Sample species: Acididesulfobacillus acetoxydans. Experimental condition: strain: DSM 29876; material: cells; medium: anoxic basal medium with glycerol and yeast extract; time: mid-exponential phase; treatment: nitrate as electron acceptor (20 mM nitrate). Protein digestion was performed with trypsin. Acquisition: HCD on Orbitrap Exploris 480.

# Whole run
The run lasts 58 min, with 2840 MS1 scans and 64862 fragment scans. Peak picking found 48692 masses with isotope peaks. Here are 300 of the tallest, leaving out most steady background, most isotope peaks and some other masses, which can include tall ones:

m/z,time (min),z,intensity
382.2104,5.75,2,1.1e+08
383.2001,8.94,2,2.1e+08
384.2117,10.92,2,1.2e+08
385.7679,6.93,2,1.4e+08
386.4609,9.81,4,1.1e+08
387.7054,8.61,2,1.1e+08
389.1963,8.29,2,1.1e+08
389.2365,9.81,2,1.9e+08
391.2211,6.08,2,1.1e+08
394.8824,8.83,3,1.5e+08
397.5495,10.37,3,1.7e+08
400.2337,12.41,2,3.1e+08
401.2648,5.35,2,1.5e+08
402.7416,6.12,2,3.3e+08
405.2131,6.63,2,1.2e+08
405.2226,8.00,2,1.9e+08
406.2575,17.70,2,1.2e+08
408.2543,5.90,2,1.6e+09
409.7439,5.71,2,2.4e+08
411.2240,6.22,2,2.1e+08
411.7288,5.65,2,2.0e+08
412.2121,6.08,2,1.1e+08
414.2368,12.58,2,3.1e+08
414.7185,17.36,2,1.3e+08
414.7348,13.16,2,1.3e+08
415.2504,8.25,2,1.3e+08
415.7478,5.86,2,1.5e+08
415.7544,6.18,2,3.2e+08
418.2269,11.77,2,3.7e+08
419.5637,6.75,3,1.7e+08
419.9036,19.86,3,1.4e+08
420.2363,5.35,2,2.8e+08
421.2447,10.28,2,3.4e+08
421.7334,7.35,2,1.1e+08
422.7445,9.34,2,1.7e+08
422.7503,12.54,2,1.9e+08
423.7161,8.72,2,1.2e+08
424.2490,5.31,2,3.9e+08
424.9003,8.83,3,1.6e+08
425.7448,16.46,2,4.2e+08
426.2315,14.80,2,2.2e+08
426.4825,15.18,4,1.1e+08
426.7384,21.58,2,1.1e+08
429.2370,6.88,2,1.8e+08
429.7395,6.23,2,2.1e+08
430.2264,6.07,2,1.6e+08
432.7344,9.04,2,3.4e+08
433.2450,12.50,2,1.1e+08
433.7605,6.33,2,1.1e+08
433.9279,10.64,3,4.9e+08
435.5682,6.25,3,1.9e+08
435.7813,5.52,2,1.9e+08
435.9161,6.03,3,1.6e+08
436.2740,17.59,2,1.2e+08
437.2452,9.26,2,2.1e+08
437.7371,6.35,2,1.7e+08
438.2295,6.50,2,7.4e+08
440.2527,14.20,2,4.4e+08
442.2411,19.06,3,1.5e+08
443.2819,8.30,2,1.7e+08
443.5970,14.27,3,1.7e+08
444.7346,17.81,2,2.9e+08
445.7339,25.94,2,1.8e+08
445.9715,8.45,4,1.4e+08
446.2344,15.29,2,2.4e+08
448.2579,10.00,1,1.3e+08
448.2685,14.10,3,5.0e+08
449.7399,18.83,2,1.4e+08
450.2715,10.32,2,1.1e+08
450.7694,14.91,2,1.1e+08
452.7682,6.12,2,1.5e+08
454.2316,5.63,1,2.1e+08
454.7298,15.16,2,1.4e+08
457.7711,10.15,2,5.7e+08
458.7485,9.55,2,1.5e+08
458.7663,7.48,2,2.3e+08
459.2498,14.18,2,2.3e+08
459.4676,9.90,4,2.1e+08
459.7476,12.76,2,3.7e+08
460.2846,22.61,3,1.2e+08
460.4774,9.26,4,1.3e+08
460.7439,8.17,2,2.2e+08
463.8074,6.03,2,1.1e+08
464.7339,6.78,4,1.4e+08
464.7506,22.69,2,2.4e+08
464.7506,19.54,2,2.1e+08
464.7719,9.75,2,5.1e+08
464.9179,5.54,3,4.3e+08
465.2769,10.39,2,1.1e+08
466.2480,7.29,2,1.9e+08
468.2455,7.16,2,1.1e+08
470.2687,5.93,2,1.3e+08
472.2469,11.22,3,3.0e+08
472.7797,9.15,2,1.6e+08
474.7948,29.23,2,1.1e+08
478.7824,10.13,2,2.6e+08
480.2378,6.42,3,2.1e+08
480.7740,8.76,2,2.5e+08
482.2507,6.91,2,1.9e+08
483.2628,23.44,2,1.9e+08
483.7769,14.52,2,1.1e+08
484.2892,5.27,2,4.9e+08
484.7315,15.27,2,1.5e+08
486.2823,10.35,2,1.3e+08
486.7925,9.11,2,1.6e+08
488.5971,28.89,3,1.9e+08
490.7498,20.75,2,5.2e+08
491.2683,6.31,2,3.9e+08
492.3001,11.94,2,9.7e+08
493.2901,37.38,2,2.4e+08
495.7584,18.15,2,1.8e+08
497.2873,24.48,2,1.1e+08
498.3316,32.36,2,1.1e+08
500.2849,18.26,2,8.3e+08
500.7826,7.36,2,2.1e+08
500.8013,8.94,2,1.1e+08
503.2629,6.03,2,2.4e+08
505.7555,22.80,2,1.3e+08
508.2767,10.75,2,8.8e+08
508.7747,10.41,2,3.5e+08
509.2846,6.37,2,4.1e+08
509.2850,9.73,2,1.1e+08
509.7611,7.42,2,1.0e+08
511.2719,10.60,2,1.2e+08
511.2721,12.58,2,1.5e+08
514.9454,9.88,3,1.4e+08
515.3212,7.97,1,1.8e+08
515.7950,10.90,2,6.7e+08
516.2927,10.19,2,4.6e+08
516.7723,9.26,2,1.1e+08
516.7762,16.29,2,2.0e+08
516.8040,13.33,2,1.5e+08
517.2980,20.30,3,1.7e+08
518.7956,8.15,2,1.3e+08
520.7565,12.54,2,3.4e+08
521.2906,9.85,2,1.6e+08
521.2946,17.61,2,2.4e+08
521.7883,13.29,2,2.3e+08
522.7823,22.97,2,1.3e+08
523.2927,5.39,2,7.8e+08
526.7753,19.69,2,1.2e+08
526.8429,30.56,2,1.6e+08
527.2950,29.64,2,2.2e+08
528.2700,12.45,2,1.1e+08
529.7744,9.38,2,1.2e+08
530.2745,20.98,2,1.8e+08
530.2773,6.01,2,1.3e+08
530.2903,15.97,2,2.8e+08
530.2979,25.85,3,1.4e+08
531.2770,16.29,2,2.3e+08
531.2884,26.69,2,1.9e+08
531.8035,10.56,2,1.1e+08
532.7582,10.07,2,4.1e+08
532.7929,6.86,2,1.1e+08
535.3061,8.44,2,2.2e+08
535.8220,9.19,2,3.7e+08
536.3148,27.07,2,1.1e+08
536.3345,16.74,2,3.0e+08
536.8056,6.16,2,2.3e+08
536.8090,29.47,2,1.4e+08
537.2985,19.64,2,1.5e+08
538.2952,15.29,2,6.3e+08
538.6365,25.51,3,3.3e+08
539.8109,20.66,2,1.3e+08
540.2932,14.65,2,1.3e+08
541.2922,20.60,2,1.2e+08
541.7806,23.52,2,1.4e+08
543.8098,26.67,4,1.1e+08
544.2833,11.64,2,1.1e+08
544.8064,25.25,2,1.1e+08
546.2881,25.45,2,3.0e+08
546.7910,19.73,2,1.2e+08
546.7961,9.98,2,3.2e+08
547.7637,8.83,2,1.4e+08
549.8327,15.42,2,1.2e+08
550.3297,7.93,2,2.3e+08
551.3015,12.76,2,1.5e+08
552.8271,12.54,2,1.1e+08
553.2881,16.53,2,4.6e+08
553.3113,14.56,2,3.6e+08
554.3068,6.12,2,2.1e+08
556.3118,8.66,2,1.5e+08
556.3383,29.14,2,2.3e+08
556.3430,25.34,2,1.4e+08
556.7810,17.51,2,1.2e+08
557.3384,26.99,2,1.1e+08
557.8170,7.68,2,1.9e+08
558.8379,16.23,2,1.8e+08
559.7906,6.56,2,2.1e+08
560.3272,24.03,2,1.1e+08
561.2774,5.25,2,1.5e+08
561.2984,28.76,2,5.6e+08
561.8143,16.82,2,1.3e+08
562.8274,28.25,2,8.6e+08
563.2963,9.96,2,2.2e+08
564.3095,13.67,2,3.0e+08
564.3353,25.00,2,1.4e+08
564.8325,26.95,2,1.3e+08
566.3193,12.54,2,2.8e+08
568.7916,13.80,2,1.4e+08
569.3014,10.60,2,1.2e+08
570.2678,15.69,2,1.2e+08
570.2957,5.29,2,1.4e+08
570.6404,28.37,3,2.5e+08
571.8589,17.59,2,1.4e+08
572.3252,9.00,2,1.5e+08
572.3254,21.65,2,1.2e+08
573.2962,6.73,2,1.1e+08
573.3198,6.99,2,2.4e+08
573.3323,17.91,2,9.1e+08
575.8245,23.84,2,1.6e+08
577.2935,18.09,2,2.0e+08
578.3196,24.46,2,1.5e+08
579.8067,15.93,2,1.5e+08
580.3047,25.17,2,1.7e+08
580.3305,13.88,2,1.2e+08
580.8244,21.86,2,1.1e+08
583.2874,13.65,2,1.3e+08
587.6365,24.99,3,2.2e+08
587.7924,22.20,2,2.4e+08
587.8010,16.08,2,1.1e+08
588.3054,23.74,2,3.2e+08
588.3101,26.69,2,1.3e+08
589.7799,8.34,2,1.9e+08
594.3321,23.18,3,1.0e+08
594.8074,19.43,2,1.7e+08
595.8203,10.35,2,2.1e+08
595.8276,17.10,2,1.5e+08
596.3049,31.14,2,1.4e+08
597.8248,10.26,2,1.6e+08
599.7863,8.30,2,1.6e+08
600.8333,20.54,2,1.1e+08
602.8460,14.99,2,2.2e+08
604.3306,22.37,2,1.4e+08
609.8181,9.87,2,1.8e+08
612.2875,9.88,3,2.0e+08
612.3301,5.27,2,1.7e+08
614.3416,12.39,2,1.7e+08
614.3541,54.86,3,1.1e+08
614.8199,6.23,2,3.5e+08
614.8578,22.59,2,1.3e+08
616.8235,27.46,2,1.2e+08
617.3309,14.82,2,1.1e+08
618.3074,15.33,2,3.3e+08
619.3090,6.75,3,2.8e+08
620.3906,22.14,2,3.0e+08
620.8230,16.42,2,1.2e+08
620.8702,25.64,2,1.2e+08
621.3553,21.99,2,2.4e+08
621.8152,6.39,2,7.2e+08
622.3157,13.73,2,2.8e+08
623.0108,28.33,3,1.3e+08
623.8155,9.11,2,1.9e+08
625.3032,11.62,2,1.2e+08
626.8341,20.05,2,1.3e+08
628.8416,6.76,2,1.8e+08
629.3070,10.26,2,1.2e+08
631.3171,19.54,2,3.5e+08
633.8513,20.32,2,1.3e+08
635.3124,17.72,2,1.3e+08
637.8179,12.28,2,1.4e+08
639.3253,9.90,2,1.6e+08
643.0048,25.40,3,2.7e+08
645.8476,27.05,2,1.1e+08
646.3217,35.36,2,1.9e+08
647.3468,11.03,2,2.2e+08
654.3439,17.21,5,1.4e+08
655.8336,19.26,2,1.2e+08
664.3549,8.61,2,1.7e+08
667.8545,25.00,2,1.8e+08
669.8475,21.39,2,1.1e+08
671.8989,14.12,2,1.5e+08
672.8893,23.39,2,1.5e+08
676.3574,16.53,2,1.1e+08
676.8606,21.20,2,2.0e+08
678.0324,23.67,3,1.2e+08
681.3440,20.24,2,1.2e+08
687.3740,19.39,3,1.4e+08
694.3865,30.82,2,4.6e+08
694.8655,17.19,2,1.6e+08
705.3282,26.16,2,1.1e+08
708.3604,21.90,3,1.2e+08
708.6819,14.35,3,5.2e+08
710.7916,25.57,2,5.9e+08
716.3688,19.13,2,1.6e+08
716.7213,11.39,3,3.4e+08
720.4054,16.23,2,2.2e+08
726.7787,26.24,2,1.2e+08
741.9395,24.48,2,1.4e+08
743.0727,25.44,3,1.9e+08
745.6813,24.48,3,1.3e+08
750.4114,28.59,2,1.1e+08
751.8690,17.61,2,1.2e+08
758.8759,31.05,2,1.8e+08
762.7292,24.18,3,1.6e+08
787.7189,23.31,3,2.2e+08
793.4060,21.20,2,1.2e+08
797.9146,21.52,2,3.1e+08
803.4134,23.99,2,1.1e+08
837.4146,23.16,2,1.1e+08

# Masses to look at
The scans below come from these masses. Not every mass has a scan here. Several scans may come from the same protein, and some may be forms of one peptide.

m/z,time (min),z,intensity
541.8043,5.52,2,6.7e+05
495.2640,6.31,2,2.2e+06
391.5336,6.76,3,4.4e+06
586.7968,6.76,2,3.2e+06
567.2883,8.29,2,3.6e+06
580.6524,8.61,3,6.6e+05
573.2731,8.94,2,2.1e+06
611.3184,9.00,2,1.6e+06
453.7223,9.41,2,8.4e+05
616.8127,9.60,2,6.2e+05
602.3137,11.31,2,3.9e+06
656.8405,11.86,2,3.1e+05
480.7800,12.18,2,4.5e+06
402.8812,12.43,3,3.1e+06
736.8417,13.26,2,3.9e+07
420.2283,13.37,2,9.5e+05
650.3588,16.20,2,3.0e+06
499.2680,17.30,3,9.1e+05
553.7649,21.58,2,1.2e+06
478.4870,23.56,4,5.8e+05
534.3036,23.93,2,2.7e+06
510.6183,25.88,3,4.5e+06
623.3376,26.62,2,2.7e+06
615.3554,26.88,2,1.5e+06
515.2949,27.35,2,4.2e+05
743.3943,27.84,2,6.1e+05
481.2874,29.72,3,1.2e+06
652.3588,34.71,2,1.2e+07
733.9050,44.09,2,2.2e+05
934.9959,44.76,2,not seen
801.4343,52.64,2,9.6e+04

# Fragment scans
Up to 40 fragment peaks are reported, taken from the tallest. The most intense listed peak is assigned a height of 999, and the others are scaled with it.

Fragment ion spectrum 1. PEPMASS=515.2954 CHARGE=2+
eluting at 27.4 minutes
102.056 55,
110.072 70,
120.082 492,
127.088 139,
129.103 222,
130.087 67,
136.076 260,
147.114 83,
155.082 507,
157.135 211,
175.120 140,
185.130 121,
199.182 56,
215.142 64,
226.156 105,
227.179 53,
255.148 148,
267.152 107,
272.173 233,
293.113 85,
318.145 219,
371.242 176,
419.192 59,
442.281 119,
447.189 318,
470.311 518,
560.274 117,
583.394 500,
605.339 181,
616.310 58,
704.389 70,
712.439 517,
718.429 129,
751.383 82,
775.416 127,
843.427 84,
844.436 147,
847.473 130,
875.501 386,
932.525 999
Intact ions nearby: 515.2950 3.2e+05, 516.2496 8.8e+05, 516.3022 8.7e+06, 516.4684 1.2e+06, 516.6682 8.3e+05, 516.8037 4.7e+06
Plausible peptides:
  PGYEIVVPR (confident, 99%)
Peak labels: 932.525 = y8 | 470.311 = y4 | 712.439 = y6 | 155.082 = b2 | 583.394 = y5 | 875.501 = y7 | 447.189 = b4 | 136.076 = immonium Y | 272.173 = y2 | 318.145 = b3 | 371.242 = y3 | 255.148 = y2-NH3 | 175.120 = y1 | 127.088 = a2 | 560.274 = b5 | 293.113 = int. YE | 419.192 = a4 | 102.056 = immonium E

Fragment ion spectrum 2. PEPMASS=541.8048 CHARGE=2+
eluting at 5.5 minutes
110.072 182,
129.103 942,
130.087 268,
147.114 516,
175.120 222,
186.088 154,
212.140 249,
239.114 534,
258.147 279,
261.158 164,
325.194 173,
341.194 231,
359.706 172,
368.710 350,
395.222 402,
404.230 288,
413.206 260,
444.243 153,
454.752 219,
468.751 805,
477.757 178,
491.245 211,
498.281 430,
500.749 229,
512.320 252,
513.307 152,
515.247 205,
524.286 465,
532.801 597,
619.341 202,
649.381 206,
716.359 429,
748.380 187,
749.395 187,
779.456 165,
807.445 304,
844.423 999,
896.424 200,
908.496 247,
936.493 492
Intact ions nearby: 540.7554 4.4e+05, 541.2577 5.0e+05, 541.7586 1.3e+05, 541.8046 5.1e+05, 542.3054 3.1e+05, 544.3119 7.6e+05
Plausible peptides:
  LRIEHSAEK (confident, 98%)
Peak labels: 129.103 = y1-H2O | 468.751 = b8 2+ | 532.801 = p-H2O 2+ | 147.114 = y1 | 936.493 = b8 | 395.222 = b7-H2O 2+ | 368.710 = b6 2+ | 807.445 = b7 | 404.230 = b7 2+ | 258.147 = y2-H2O | 130.087 = y1-NH3 | 512.320 = b4 | 908.496 = a8 | 649.381 = b5 | 110.072 = immonium H | 325.194 = b5 2+ | 359.706 = b6-H2O 2+ | 779.456 = a7

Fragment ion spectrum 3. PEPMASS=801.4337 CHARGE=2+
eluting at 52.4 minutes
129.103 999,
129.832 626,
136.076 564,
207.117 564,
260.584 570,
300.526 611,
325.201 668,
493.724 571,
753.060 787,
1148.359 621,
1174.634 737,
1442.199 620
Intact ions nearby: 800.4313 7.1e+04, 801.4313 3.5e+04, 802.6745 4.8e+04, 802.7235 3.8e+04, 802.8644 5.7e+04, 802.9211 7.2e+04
Plausible peptides:
  KSPDRLDPFGSRAR (possible, 60%)
Peak labels: 1174.634 = y10

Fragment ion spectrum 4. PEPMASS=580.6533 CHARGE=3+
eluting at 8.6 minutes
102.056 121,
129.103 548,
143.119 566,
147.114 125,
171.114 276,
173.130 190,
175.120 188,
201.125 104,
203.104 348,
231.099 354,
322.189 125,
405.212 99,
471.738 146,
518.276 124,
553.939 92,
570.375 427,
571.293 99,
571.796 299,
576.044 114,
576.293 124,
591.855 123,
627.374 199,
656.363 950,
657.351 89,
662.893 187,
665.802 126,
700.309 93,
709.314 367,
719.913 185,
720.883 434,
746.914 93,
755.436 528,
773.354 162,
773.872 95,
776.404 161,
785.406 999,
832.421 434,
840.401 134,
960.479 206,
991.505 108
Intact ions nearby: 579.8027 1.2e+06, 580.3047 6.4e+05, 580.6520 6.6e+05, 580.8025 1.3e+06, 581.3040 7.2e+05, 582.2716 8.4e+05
Plausible peptides:
  TEANAAGGQEKIPIGRK (probable, 90%)
Peak labels: 129.103 = y1-H2O | 755.436 = y15 2+ | 570.375 = y5 | 231.099 = b2 | 203.104 = a2 | 627.374 = y12 2+ | 662.893 = y13 2+ | 719.913 = y14 2+ | 147.114 = y1 | 591.855 = y11 2+ | 102.056 = immonium E | 746.914 = y15-NH3 2+

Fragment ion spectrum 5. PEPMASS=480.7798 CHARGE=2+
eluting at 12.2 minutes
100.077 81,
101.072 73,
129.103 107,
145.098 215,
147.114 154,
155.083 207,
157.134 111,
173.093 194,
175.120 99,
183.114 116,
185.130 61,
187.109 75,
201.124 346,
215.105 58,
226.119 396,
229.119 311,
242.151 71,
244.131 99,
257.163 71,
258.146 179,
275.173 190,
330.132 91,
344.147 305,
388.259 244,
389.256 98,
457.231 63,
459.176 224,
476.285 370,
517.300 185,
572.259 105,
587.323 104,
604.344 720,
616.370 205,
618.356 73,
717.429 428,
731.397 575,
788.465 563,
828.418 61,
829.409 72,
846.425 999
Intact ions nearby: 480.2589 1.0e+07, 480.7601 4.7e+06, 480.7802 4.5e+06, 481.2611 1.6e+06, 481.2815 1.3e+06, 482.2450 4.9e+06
Plausible peptides:
  ATALQSTLR (confident, 99%)
Peak labels: 604.344 = y5 | 788.465 = y7 | 717.429 = y6 | 226.119 = b3-H2O | 476.285 = y4 | 145.098 = a2 | 155.083 = b2-H2O | 173.093 = b2 | 157.134 = int. AL-CO | 587.323 = y5-NH3 | 244.131 = b3 | 175.120 = y1 | 389.256 = y3 | 101.072 = immonium Q | 242.151 = int. LQ | 185.130 = int. AL
Further peaks fit a co-eluting peptide: IDDVELQK [z=2] - 147.114 = y1 | 229.119 = b2 | 275.173 = y2 | 344.147 = b3 | 388.259 = y3 | 517.300 = y4 | 572.259 = b5 | 616.370 = y5 | 731.397 = y6 | 846.425 = y7

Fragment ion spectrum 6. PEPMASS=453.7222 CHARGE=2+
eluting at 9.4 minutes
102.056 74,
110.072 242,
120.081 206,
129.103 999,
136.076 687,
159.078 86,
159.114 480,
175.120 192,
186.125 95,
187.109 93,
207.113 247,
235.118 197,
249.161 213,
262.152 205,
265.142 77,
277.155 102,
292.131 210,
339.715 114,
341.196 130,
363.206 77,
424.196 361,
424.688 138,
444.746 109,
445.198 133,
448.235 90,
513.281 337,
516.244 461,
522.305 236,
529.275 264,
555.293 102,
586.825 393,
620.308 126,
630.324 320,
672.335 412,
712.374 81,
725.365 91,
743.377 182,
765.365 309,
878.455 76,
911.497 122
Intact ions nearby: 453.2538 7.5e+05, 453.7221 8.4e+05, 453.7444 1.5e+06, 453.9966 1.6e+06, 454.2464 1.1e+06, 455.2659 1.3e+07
Plausible peptides:
  YAGVPEDR (confident, 99%)
Peak labels: 136.076 = immonium Y | 516.244 = y4 | 672.335 = y6 | 207.113 = a2 | 292.131 = b3 | 175.120 = y1 | 743.377 = y7 | 725.365 = y7-H2O | 102.056 = immonium E

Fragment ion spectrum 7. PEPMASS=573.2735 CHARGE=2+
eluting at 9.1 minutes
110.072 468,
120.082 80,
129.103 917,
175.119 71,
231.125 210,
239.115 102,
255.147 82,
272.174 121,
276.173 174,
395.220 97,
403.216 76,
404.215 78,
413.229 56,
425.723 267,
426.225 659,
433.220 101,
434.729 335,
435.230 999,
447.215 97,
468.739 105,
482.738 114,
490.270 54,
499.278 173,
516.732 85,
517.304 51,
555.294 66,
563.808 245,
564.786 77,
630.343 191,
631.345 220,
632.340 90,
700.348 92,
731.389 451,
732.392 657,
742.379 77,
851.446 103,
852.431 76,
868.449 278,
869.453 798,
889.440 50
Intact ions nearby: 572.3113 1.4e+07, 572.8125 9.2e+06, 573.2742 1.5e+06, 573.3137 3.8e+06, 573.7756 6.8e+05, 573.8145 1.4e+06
Plausible peptides: unidentified

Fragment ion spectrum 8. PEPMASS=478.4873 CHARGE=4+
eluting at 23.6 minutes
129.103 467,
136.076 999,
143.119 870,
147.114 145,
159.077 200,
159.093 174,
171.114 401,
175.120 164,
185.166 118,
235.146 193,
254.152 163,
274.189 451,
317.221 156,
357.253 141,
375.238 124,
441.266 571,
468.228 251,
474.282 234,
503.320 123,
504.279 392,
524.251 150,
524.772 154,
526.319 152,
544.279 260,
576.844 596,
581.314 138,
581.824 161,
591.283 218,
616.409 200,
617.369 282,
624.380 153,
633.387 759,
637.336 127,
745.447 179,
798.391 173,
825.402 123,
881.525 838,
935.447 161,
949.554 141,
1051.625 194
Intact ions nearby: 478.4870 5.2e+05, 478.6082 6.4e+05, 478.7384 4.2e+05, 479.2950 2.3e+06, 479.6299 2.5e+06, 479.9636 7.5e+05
Plausible peptides:
  VYDADWIIHAHNSDVR (probable, 90%)
Peak labels: 136.076 = immonium Y | 274.189 = y2 | 468.228 = y8 2+ | 235.146 = a2 | 159.093 = immonium W | 798.391 = y7 | 175.120 = y1 | 935.447 = y8 | 524.772 = y9 2+ | 581.314 = y10 2+

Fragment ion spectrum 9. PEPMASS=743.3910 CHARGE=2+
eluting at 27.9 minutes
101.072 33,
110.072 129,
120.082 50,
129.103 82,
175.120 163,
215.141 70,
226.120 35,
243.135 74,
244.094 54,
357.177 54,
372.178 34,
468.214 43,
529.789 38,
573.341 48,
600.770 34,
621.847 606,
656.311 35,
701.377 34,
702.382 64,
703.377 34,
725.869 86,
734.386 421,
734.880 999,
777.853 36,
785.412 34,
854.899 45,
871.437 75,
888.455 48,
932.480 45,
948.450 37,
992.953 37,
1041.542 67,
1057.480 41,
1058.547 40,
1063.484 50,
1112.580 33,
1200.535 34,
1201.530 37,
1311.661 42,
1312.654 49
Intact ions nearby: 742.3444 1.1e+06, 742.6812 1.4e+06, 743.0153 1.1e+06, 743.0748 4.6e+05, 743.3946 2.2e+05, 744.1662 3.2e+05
Plausible peptides:
  QDLAGLGEEELRR (confident, 99%)
Peak labels: 734.880 = p-NH3 2+ | 621.847 = y11 2+ | 734.386 = p-H2O 2+ | 175.120 = y1 | 871.437 = y7-NH3 | 243.135 = int. EL | 215.141 = int. EL-CO | 1041.542 = y9-NH3 | 702.382 = y5 | 244.094 = b2 | 357.177 = b3 | 1312.654 = b12 isotope | 888.455 = y7 | 573.341 = y4 | 468.214 = b5-NH3 | 1311.661 = b12 | 1058.547 = y9 | 529.789 = y9 2+ | 372.178 = int. EEL | 101.072 = a1 | 1112.580 = y10-NH3

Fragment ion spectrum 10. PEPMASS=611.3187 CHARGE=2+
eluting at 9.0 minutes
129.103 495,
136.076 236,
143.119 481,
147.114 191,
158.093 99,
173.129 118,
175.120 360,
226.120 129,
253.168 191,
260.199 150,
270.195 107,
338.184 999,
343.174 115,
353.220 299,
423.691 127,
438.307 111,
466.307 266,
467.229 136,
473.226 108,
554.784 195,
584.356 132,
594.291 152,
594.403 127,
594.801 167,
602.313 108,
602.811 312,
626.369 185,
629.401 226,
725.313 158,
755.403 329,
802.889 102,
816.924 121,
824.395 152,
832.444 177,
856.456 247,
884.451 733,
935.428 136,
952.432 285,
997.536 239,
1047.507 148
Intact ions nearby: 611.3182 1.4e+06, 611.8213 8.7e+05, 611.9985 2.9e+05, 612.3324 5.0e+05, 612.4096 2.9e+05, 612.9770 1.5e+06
Plausible peptides:
  LRQVEEEYR (confident, 99%)
Peak labels: 338.184 = y2 | 884.451 = b7 | 175.120 = y1 | 755.403 = b6 | 602.811 = p-NH3 2+ | 952.432 = y7 | 856.456 = a7 | 136.076 = immonium Y | 253.168 = b2-NH3 | 626.369 = b5 | 725.313 = y5 | 824.395 = y6 | 1047.507 = b8 | 467.229 = y3 | 935.428 = y7-NH3 | 602.313 = p-H2O 2+ | 270.195 = b2 | 158.093 = y1-NH3

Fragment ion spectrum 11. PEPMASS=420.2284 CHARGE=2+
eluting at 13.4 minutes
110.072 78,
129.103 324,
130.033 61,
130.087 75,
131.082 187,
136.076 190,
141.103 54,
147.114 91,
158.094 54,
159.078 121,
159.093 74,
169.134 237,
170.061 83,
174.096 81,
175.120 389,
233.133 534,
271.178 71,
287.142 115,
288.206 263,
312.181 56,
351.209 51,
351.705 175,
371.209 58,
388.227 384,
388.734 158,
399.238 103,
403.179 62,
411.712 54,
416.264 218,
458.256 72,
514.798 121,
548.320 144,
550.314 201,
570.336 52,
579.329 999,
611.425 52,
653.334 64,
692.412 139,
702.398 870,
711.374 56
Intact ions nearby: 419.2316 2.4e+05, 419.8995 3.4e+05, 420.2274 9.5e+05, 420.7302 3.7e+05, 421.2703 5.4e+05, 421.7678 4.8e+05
Plausible peptides: unknown

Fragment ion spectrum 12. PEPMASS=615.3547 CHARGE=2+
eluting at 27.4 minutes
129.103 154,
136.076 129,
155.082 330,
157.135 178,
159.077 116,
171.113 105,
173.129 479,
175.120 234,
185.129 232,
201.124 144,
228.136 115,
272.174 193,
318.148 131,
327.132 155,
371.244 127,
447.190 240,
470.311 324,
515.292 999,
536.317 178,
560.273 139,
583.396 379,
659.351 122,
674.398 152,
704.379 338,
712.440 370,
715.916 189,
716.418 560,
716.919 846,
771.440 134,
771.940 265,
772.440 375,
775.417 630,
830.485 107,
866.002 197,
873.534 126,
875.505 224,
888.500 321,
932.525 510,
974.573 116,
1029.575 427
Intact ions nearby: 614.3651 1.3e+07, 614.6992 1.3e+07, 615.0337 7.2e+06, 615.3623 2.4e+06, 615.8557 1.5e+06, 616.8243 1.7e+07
Relative to scan 1, the neutral mass is about 200.12 Da heavier. Recurring here: scan 1's y1, y2, y3, y4, y5, y6, y7 and y8.
Plausible peptides:
  SLPGYEIVVPR (confident, 99%)
Peak labels: 515.292 = y9 2+ | 932.525 = y8 | 173.129 = a2 | 1029.575 = y9 | 583.396 = y5 | 712.440 = y6 | 155.082 = int. PG | 470.311 = y4 | 447.190 = int. PGYE | 175.120 = y1 | 875.505 = y7 | 272.174 = y2 | 201.124 = b2 | 560.273 = int. PGYEI | 318.148 = int. PGY | 136.076 = immonium Y | 371.244 = y3

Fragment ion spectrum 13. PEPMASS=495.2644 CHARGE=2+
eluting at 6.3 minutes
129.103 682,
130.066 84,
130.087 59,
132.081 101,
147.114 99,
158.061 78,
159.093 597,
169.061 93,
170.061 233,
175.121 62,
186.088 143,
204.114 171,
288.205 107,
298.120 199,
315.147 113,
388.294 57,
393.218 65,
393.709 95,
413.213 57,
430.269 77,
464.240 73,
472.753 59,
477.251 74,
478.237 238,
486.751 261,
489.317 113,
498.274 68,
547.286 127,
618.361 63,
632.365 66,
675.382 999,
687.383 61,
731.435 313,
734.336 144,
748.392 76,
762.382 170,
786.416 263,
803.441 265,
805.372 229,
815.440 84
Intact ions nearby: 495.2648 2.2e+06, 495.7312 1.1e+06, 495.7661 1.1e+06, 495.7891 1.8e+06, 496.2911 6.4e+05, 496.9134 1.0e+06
Plausible peptides:
  WQGESVRK (confident, 99%)
Peak labels: 675.382 = y6 | 129.103 = y1-H2O | 159.093 = immonium W | 803.441 = y7 | 786.416 = y7-NH3 | 486.751 = p-NH3 2+ | 298.120 = b2-NH3 | 186.088 = int. QG | 315.147 = b2 | 489.317 = y4 | 147.114 = y1 | 393.709 = y7-NH3 2+ | 393.218 = y7-H2O 2+ | 618.361 = y5 | 130.087 = y1-NH3

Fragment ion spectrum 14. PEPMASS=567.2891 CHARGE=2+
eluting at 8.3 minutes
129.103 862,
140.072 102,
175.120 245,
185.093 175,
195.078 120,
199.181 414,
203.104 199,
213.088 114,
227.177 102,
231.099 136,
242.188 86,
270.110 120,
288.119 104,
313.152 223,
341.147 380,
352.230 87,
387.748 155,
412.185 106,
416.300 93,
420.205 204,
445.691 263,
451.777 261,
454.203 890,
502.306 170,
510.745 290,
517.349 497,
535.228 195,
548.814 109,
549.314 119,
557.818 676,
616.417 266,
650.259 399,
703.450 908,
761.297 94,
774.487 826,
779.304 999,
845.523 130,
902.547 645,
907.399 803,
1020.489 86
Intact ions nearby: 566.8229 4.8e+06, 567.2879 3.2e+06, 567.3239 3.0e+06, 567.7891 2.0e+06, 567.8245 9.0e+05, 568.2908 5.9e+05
Plausible peptides:
  LLKEDDMNR (confident, 99%)
Peak labels: 779.304 = y6 | 454.203 = y7 2+ | 907.399 = y7 | 199.181 = a2 | 650.259 = y5 | 510.745 = y8 2+ | 445.691 = y7-NH3 2+ | 175.120 = y1 | 420.205 = y3 | 535.228 = y4 | 227.177 = b2 | 761.297 = y6-H2O | 1020.489 = y8
Further peaks fit a co-eluting peptide: ETGAASVTLKR [z=2] - 231.099 = b2 | 288.119 = b3 | 416.300 = y3 | 517.349 = y4 | 616.417 = y5 | 703.450 = y6 | 774.487 = y7 | 845.523 = y8 | 902.547 = y9

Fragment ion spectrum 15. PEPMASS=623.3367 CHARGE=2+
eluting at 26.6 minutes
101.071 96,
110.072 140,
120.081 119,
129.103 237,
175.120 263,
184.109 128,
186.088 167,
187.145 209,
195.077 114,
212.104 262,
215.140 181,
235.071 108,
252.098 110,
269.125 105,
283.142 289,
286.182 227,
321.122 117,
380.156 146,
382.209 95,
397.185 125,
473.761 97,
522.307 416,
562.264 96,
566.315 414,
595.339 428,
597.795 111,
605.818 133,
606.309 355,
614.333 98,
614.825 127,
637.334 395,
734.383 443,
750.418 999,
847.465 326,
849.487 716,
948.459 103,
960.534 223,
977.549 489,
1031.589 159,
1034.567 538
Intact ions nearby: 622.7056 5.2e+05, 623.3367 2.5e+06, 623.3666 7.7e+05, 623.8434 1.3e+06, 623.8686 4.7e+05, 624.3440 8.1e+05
Plausible peptides:
  NPGQVLDYALR (confident, 99%)
Peak labels: 750.418 = y6 | 849.487 = y7 | 1034.567 = y9 | 977.549 = y8 | 522.307 = y4 | 566.315 = y10 2+ | 637.334 = y5 | 283.142 = int. PGQ | 175.120 = y1 | 212.104 = b2 | 186.088 = int. GQ | 380.156 = b4-NH3 | 184.109 = a2 | 614.825 = p-NH3 2+ | 397.185 = b4 | 195.077 = b2-NH3 | 252.098 = b3-NH3 | 269.125 = b3 | 614.333 = p-H2O 2+ | 101.071 = immonium Q | 382.209 = int. PGQV

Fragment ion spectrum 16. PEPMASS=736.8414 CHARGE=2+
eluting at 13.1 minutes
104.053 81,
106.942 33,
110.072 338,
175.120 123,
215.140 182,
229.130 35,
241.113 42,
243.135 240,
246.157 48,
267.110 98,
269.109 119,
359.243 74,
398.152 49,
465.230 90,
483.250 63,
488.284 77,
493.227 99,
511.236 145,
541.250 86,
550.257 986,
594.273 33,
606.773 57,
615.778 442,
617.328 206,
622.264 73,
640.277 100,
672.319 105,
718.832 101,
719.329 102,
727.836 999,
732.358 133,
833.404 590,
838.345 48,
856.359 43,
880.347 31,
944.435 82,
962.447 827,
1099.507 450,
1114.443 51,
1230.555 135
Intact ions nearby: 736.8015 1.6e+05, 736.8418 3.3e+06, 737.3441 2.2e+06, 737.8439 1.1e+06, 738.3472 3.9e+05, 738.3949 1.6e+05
Plausible peptides:
  ELMHETDEEIAR (confident, 99%)
Peak labels: 727.836 = p-H2O 2+ | 550.257 = y9 2+ | 962.447 = y8 | 833.404 = y7 | 1099.507 = y9 | 615.778 = y10 2+ | 110.072 = immonium H | 243.135 = b2 | 617.328 = y5 | 215.140 = a2 | 511.236 = b4 | 1230.555 = y10 | 732.358 = y6 | 175.120 = y1 | 269.109 = int. MH | 672.319 = y11 2+ | 640.277 = b5 | 493.227 = b4-H2O | 267.110 = int. HE | 541.250 = y9-H2O 2+ | 944.435 = y8-H2O | 104.053 = immonium M | 488.284 = y4 | 359.243 = y3 | 622.264 = b5-H2O | 606.773 = y10-H2O 2+ | 1114.443 = b9 | 398.152 = int. MHE | 246.157 = y2 | 838.345 = b7-H2O | 856.359 = b7 | 241.113 = int. MH-CO | 229.130 = y2-NH3

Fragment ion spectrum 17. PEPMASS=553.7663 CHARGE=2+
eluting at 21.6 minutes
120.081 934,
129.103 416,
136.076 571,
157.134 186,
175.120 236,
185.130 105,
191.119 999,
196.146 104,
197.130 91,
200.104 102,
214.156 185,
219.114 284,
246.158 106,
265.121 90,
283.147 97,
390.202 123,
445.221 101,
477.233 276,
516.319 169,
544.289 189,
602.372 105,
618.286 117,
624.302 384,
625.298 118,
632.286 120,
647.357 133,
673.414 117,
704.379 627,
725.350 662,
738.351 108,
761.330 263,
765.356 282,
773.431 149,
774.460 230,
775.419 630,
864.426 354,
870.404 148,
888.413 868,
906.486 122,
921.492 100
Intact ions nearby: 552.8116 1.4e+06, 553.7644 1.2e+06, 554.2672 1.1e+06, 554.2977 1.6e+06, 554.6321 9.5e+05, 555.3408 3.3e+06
Plausible peptides:
  AFYTFSGGEK (confident, 99%)
Peak labels: 191.119 = a2 | 120.081 = immonium F | 888.413 = y8 | 725.350 = y7 | 136.076 = immonium Y | 129.103 = y1-H2O | 624.302 = y6 | 219.114 = b2 | 477.233 = y5 | 870.404 = y8-H2O | 390.202 = y4 | 265.121 = int. YT
Further peaks fit a co-eluting peptide: QATKDAGTIAGMEVLR [z=3] - 175.120 = y1 | 200.104 = b2 | 516.319 = y4 | 647.357 = y5 | 704.379 = y6 | 775.419 = y7

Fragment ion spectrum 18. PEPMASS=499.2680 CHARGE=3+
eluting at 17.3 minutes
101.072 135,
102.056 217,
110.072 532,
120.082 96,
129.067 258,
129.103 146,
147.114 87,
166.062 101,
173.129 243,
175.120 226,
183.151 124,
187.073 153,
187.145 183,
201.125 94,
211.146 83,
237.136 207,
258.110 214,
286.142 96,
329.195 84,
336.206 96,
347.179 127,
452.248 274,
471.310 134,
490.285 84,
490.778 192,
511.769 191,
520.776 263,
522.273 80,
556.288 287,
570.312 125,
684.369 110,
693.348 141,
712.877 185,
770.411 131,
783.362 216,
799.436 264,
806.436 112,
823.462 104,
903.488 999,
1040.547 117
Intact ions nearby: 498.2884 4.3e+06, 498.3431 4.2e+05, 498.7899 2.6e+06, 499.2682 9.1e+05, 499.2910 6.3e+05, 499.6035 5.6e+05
Plausible peptides:
  AGEVVHPLHAFYR (confident, 99%)
Peak labels: 903.488 = y7 | 110.072 = immonium H | 556.288 = y4 | 452.248 = y7 2+ | 520.776 = y8 2+ | 129.067 = b2 | 175.120 = y1 | 102.056 = immonium E | 258.110 = b3 | 237.136 = int. VH | 712.877 = y12 2+ | 187.073 = int. GE | 693.348 = y5 | 101.072 = a2 | 347.179 = y5 2+ | 570.312 = y9 2+ | 183.151 = int. PL-CO | 1040.547 = y8 | 806.436 = y6 | 684.369 = y11 2+ | 120.082 = immonium F | 336.206 = int. VVH | 286.142 = int. GEV | 211.146 = int. PL

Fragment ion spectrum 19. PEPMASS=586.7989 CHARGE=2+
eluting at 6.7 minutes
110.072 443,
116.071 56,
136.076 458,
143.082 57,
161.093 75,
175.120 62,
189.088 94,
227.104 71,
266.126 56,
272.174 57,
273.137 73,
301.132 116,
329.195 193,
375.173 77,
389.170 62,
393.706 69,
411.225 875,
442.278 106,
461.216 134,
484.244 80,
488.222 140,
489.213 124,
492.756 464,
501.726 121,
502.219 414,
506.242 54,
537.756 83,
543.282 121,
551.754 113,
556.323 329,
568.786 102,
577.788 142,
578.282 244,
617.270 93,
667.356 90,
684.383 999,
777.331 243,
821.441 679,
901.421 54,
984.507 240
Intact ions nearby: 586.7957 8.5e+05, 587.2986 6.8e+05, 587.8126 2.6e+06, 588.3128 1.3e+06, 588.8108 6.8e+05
Plausible peptides:
  STYHQNLGPR (confident, 99%)
Peak labels: 684.383 = y6 | 411.225 = y7 2+ | 821.441 = y7 | 492.756 = y8 2+ | 136.076 = immonium Y | 110.072 = immonium H | 556.323 = y5 | 578.282 = p-NH3 2+ | 984.507 = y8 | 329.195 = y3 | 577.788 = p-H2O 2+ | 461.216 = a4 | 489.213 = b4 | 543.282 = y9 2+ | 301.132 = int. YH | 442.278 = y4 | 189.088 = b2 | 617.270 = b5 | 667.356 = y6-NH3 | 484.244 = y8-NH3 2+ | 161.093 = a2 | 273.137 = int. YH-CO | 175.120 = y1 | 272.174 = y2 | 266.126 = int. HQ | 901.421 = b8

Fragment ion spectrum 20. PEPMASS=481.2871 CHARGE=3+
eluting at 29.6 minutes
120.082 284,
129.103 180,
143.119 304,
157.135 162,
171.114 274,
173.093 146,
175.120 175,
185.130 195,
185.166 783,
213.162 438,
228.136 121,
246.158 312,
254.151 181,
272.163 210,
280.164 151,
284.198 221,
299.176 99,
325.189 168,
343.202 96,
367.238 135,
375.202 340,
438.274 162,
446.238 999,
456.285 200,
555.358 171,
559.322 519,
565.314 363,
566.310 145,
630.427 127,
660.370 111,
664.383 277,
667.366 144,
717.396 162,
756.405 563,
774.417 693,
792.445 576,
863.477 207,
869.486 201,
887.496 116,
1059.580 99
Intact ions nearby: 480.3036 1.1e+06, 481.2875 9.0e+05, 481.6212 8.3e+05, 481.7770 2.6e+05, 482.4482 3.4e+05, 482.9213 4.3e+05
Plausible peptides:
  VLAVTALGGTLAEAR (confident, 99%)
Peak labels: 446.238 = y4 | 185.166 = a2 | 774.417 = y8 | 756.405 = y8-H2O | 559.322 = y5 | 213.162 = b2 | 375.202 = y3 | 246.158 = y2 | 143.119 = int. AV-CO | 171.114 = int. AV | 284.198 = b3 | 272.163 = int. AVT | 869.486 = y9-H2O | 185.130 = int. LA | 254.151 = int. AVT-H2O | 175.120 = y1 | 555.358 = b6 | 717.396 = y7 | 157.135 = int. LA-CO | 280.164 = y5 2+ | 173.093 = int. TA | 228.136 = int. LGG | 887.496 = y9 | 660.370 = y6 | 1059.580 = y11 | 343.202 = int. AVTA

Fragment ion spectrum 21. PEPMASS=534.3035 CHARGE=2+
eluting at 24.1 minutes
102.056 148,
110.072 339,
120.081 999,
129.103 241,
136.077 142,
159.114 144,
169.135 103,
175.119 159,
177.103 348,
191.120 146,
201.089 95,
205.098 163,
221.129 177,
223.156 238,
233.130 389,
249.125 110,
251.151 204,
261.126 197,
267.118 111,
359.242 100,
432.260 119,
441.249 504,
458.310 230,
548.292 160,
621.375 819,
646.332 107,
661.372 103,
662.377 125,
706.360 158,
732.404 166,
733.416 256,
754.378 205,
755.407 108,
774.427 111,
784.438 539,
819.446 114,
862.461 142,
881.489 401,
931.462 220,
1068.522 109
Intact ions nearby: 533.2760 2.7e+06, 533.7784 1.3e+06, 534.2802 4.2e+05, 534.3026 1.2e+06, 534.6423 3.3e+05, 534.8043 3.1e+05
Plausible peptides:
  VSPYYVLAR (confident, 99%)
Peak labels: 621.375 = y5 | 784.438 = y6 | 441.249 = y7 2+ | 881.489 = y7 | 458.310 = y4 | 175.119 = y1 | 159.114 = a2 | 136.077 = immonium Y | 359.242 = y3

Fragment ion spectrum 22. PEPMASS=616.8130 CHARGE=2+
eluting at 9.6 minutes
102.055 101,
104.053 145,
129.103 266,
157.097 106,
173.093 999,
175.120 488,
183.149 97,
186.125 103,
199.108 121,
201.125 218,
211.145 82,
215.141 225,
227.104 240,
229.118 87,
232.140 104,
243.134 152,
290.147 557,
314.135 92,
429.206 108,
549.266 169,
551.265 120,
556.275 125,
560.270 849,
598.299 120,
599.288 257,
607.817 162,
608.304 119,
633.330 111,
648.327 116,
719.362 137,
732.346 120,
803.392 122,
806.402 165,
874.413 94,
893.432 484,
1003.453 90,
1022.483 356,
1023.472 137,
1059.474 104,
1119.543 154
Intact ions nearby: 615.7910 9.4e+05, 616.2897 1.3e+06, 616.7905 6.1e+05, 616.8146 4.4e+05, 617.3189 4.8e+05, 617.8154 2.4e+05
Plausible peptides:
  IPESSAVSGETR (confident, 99%)
Peak labels: 560.270 = y11 2+ | 175.120 = y1 | 893.432 = y9 | 1022.483 = y10 | 549.266 = y5 | 806.402 = y8 | 1119.543 = y11 | 719.362 = y7 | 551.265 = y11-H2O 2+ | 608.304 = p-NH3 2+ | 648.327 = y6 | 102.055 = immonium E | 183.149 = a2 | 314.135 = int. PES | 211.145 = b2

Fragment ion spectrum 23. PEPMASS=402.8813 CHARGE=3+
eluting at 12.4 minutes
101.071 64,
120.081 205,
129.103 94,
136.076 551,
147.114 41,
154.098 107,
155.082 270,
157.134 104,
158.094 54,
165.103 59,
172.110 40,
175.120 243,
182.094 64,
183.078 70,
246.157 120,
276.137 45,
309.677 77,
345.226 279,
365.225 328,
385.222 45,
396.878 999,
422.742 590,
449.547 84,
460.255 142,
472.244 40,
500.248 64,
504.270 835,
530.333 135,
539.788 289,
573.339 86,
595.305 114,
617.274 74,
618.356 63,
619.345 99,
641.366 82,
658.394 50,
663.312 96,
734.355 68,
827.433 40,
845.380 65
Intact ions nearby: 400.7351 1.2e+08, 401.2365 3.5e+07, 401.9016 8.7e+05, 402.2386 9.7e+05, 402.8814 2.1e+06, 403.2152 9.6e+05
Plausible peptides:
  QAYDRLDVAR (confident, 99%)
Peak labels: 396.878 = p-H2O 3+ | 504.270 = y8 2+ | 422.742 = y7 2+ | 136.076 = immonium Y | 365.225 = y6 2+ | 539.788 = y9 2+ | 345.226 = y3 | 175.120 = y1 | 460.255 = y4 | 246.157 = y2 | 573.339 = y5 | 617.274 = b5-NH3 | 183.078 = b2-NH3 | 845.380 = b7-NH3 | 182.094 = b2-H2O | 500.248 = int. DRLD | 101.071 = a1 | 158.094 = y1-NH3 | 385.222 = int. DRL | 172.110 = a2

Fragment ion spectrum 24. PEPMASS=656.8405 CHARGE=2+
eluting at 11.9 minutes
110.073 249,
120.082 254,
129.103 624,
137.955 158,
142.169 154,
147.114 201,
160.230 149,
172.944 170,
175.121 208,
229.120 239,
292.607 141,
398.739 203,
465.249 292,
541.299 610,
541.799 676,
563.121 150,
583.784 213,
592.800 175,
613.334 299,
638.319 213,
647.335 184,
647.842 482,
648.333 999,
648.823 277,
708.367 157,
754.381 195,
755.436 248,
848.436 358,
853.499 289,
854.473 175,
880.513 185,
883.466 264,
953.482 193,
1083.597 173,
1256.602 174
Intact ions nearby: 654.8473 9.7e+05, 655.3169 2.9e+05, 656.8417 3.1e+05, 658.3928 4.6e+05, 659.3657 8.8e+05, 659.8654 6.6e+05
Plausible peptides:
  RYGLDKDFNGK (probable, 90%)
Peak labels: 648.333 = p-NH3 2+ | 129.103 = y1-H2O | 647.842 = p-H2O 2+ | 848.436 = b7 | 465.249 = y4 | 120.082 = immonium F | 583.784 = b10 2+ | 147.114 = y1 | 708.367 = y6

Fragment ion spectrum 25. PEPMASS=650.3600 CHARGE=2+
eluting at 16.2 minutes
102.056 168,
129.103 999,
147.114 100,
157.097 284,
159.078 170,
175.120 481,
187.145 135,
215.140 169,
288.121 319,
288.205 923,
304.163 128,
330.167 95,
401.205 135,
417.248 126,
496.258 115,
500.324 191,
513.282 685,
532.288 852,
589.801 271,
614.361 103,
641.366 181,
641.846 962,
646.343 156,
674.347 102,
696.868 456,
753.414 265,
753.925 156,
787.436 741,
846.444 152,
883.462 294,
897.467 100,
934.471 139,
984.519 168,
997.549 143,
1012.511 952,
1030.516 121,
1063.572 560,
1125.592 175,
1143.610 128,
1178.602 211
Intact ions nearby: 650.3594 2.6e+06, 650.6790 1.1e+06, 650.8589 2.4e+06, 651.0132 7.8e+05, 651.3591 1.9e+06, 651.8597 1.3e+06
Plausible peptides:
  RLQDLGAEEIR (confident, 99%)
Peak labels: 641.846 = p-NH3 2+ | 1012.511 = b9 | 288.205 = y2 | 787.436 = y7 | 513.282 = b4 | 175.120 = y1 | 883.462 = b8 | 1125.592 = b10 | 984.519 = a9 | 102.056 = immonium E | 1143.610 = y10 | 417.248 = y3 | 1030.516 = y9 | 496.258 = b4-NH3 | 674.347 = y6
Further peaks fit a co-eluting peptide: GVTGEITIDPNTHNPQKK [z=3] - 147.114 = y1 | 157.097 = b2 | 500.324 = y4 | 614.361 = y5 | 1063.572 = y9 | 1178.602 = y10

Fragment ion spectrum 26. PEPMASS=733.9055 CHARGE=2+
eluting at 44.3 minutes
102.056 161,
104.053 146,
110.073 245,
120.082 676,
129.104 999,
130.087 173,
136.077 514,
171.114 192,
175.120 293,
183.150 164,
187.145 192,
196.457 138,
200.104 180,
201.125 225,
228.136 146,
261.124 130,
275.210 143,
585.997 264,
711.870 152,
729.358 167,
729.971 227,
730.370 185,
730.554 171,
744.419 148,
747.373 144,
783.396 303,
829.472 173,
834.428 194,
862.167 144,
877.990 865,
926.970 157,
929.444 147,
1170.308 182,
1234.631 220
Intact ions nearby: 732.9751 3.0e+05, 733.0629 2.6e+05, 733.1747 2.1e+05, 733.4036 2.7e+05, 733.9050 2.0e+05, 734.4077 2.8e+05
Plausible peptides: none found

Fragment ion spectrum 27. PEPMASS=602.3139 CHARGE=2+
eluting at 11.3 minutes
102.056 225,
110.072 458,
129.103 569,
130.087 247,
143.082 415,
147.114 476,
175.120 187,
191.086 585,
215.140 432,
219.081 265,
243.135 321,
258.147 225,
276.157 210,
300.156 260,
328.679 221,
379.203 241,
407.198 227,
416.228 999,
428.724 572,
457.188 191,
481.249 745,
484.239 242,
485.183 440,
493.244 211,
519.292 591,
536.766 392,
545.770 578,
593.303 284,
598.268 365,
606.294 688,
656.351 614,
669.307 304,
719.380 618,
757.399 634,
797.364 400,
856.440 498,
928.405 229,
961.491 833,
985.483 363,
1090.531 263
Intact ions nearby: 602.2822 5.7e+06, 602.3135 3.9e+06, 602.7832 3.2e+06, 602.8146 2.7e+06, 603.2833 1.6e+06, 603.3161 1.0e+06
Plausible peptides:
  IEGFTHSVSAR (confident, 99%)
Peak labels: 961.491 = y9 | 481.249 = y9 2+ | 757.399 = y7 | 656.351 = y6 | 519.292 = y5 | 545.770 = y10 2+ | 110.072 = immonium H | 215.140 = a2 | 536.766 = y10-H2O 2+ | 243.135 = b2 | 593.303 = p-H2O 2+ | 1090.531 = y10 | 300.156 = b3 | 379.203 = y7 2+ | 102.056 = immonium E | 258.147 = int. VSA | 328.679 = y6 2+ | 175.120 = y1
Further peaks fit a co-eluting peptide: SMEHLAQMEK [z=2] - 147.114 = y1 | 219.081 = b2 | 276.157 = y2 | 407.198 = y3 | 485.183 = b4 | 598.268 = b5 | 606.294 = y5 | 669.307 = b6 | 719.380 = y6 | 797.364 = b7 | 856.440 = y7 | 928.405 = b8 | 985.483 = y8

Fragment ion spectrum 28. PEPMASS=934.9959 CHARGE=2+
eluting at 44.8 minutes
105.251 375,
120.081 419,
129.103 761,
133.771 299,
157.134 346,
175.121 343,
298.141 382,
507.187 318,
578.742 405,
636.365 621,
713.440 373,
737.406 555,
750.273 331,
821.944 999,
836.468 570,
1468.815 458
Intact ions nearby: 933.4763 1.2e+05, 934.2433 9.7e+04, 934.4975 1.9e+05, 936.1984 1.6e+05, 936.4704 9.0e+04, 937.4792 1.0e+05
Plausible peptides: not identified

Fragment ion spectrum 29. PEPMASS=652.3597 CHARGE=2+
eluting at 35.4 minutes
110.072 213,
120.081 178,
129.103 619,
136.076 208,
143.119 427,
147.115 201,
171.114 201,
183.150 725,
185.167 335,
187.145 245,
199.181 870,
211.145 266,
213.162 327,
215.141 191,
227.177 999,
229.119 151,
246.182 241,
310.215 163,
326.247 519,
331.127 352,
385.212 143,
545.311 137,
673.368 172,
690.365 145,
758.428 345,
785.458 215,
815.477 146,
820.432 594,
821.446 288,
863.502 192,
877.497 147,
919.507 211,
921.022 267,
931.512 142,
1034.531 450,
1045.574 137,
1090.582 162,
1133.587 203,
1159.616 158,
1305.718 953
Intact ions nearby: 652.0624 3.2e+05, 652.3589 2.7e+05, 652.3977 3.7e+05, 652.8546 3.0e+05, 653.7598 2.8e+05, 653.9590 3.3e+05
Plausible peptides:
  GIVDVFQEAGLR (confident, 99%)
Peak labels: 820.432 = y7 | 1034.531 = y9 | 143.119 = a2 | 919.507 = y8 | 1133.587 = y10 | 171.114 = b2 | 120.081 = immonium F | 673.368 = y6 | 385.212 = b4 | 545.311 = y5

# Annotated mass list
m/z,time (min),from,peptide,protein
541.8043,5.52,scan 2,LRIEHSAEK,murT
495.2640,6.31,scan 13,WQGESVRK,"Exonuclease SbcCD, C subunit (A0A8S0X548)"
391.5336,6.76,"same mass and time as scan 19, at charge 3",STYHQNLGPR,Uncharacterized protein (A0A8S0WN10)
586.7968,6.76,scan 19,STYHQNLGPR,Uncharacterized protein (A0A8S0WN10)
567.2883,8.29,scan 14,LLKEDDMNR,"Exonuclease SbcCD, C subunit (A0A8S0X548)"
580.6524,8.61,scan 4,TEANAAGGQEKIPIGRK,"Exonuclease SbcCD, C subunit (A0A8S0X548)"
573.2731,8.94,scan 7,not assigned,-
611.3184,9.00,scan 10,LRQVEEEYR,"Exonuclease SbcCD, C subunit (A0A8S0X548)"
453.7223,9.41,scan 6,YAGVPEDR,murT
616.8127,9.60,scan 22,IPESSAVSGETR,murT
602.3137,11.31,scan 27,IEGFTHSVSAR,selA
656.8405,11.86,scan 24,RYGLDKDFNGK,Uncharacterized protein (A0A8S0WN10)
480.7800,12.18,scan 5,ATALQSTLR,Drug resistance transporter EmrB/QacA subfamily (A0A8S0VVJ1)
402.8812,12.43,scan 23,QAYDRLDVAR,"Exonuclease SbcCD, C subunit (A0A8S0X548)"
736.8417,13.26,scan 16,ELMHETDEEIAR,tpiA
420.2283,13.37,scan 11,not assigned,-
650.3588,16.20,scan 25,RLQDLGAEEIR,"Exonuclease SbcCD, C subunit (A0A8S0X548)"
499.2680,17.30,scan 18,AGEVVHPLHAFYR,mobA
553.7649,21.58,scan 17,AFYTFSGGEK,"Exonuclease SbcCD, C subunit (A0A8S0X548)"
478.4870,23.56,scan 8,VYDADWIIHAHNSDVR,Uncharacterized protein (A0A8S0WN10)
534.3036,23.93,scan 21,VSPYYVLAR,"Exonuclease SbcCD, C subunit (A0A8S0X548)"
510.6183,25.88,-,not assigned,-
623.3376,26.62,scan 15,NPGQVLDYALR,DAK2 domain fusion protein YloV (A0A8S0Y449)
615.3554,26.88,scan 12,SLPGYEIVVPR,mobA
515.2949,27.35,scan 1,PGYEIVVPR,mobA
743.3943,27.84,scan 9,QDLAGLGEEELRR,tpiA
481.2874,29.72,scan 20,VLAVTALGGTLAEAR,purD
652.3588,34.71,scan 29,GIVDVFQEAGLR,purD
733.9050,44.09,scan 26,not assigned,-
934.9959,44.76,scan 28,not assigned,-
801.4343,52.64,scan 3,KSPDRLDPFGSRAR (uncertain),"Exonuclease SbcCD, C subunit (A0A8S0X548), if the peptide is right"

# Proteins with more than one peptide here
- Scans 1, 12 and 18: 3 peptides of Probable molybdenum cofactor guanylyltransferase (mobA, A0A8S0XW06). These scans cover residues 124-147 of its 207 residues.
- Scans 2, 6 and 22: 3 peptides of Lipid II isoglutaminyl synthase (glutamine-hydrolyzing) subunit MurT (murT, A0A8S0VWB9). These scans cover residues 208-219 and 416-432 of its 482 residues.
- Scans 4, 10, 13, 14, 17, 21, 23 and 25: 8 peptides of Exonuclease SbcCD, C subunit (DEACI_0471, A0A8S0X548). These scans cover residues 139-155, 286-293, 786-794, 804-813, 932-942, 1173-1181, 1272-1280 and 1339-1348 of its 1453 residues. Scan 3 may belong here too.
- Scans 8, 19 and 24: 3 peptides of Uncharacterized protein (DEACI_1577, A0A8S0WN10). These scans cover residues 136-146, 172-187 and 213-222 of its 473 residues.
- Scans 9 and 16: 2 peptides of Triosephosphate isomerase (tpiA, A0A8S0WVL2). These scans cover residues 102-113 and 151-163 of its 251 residues.
- Scans 20 and 29: 2 peptides of Phosphoribosylamine--glycine ligase (purD, A0A8S0WN31). These scans cover residues 77-88 and 378-392 of its 418 residues.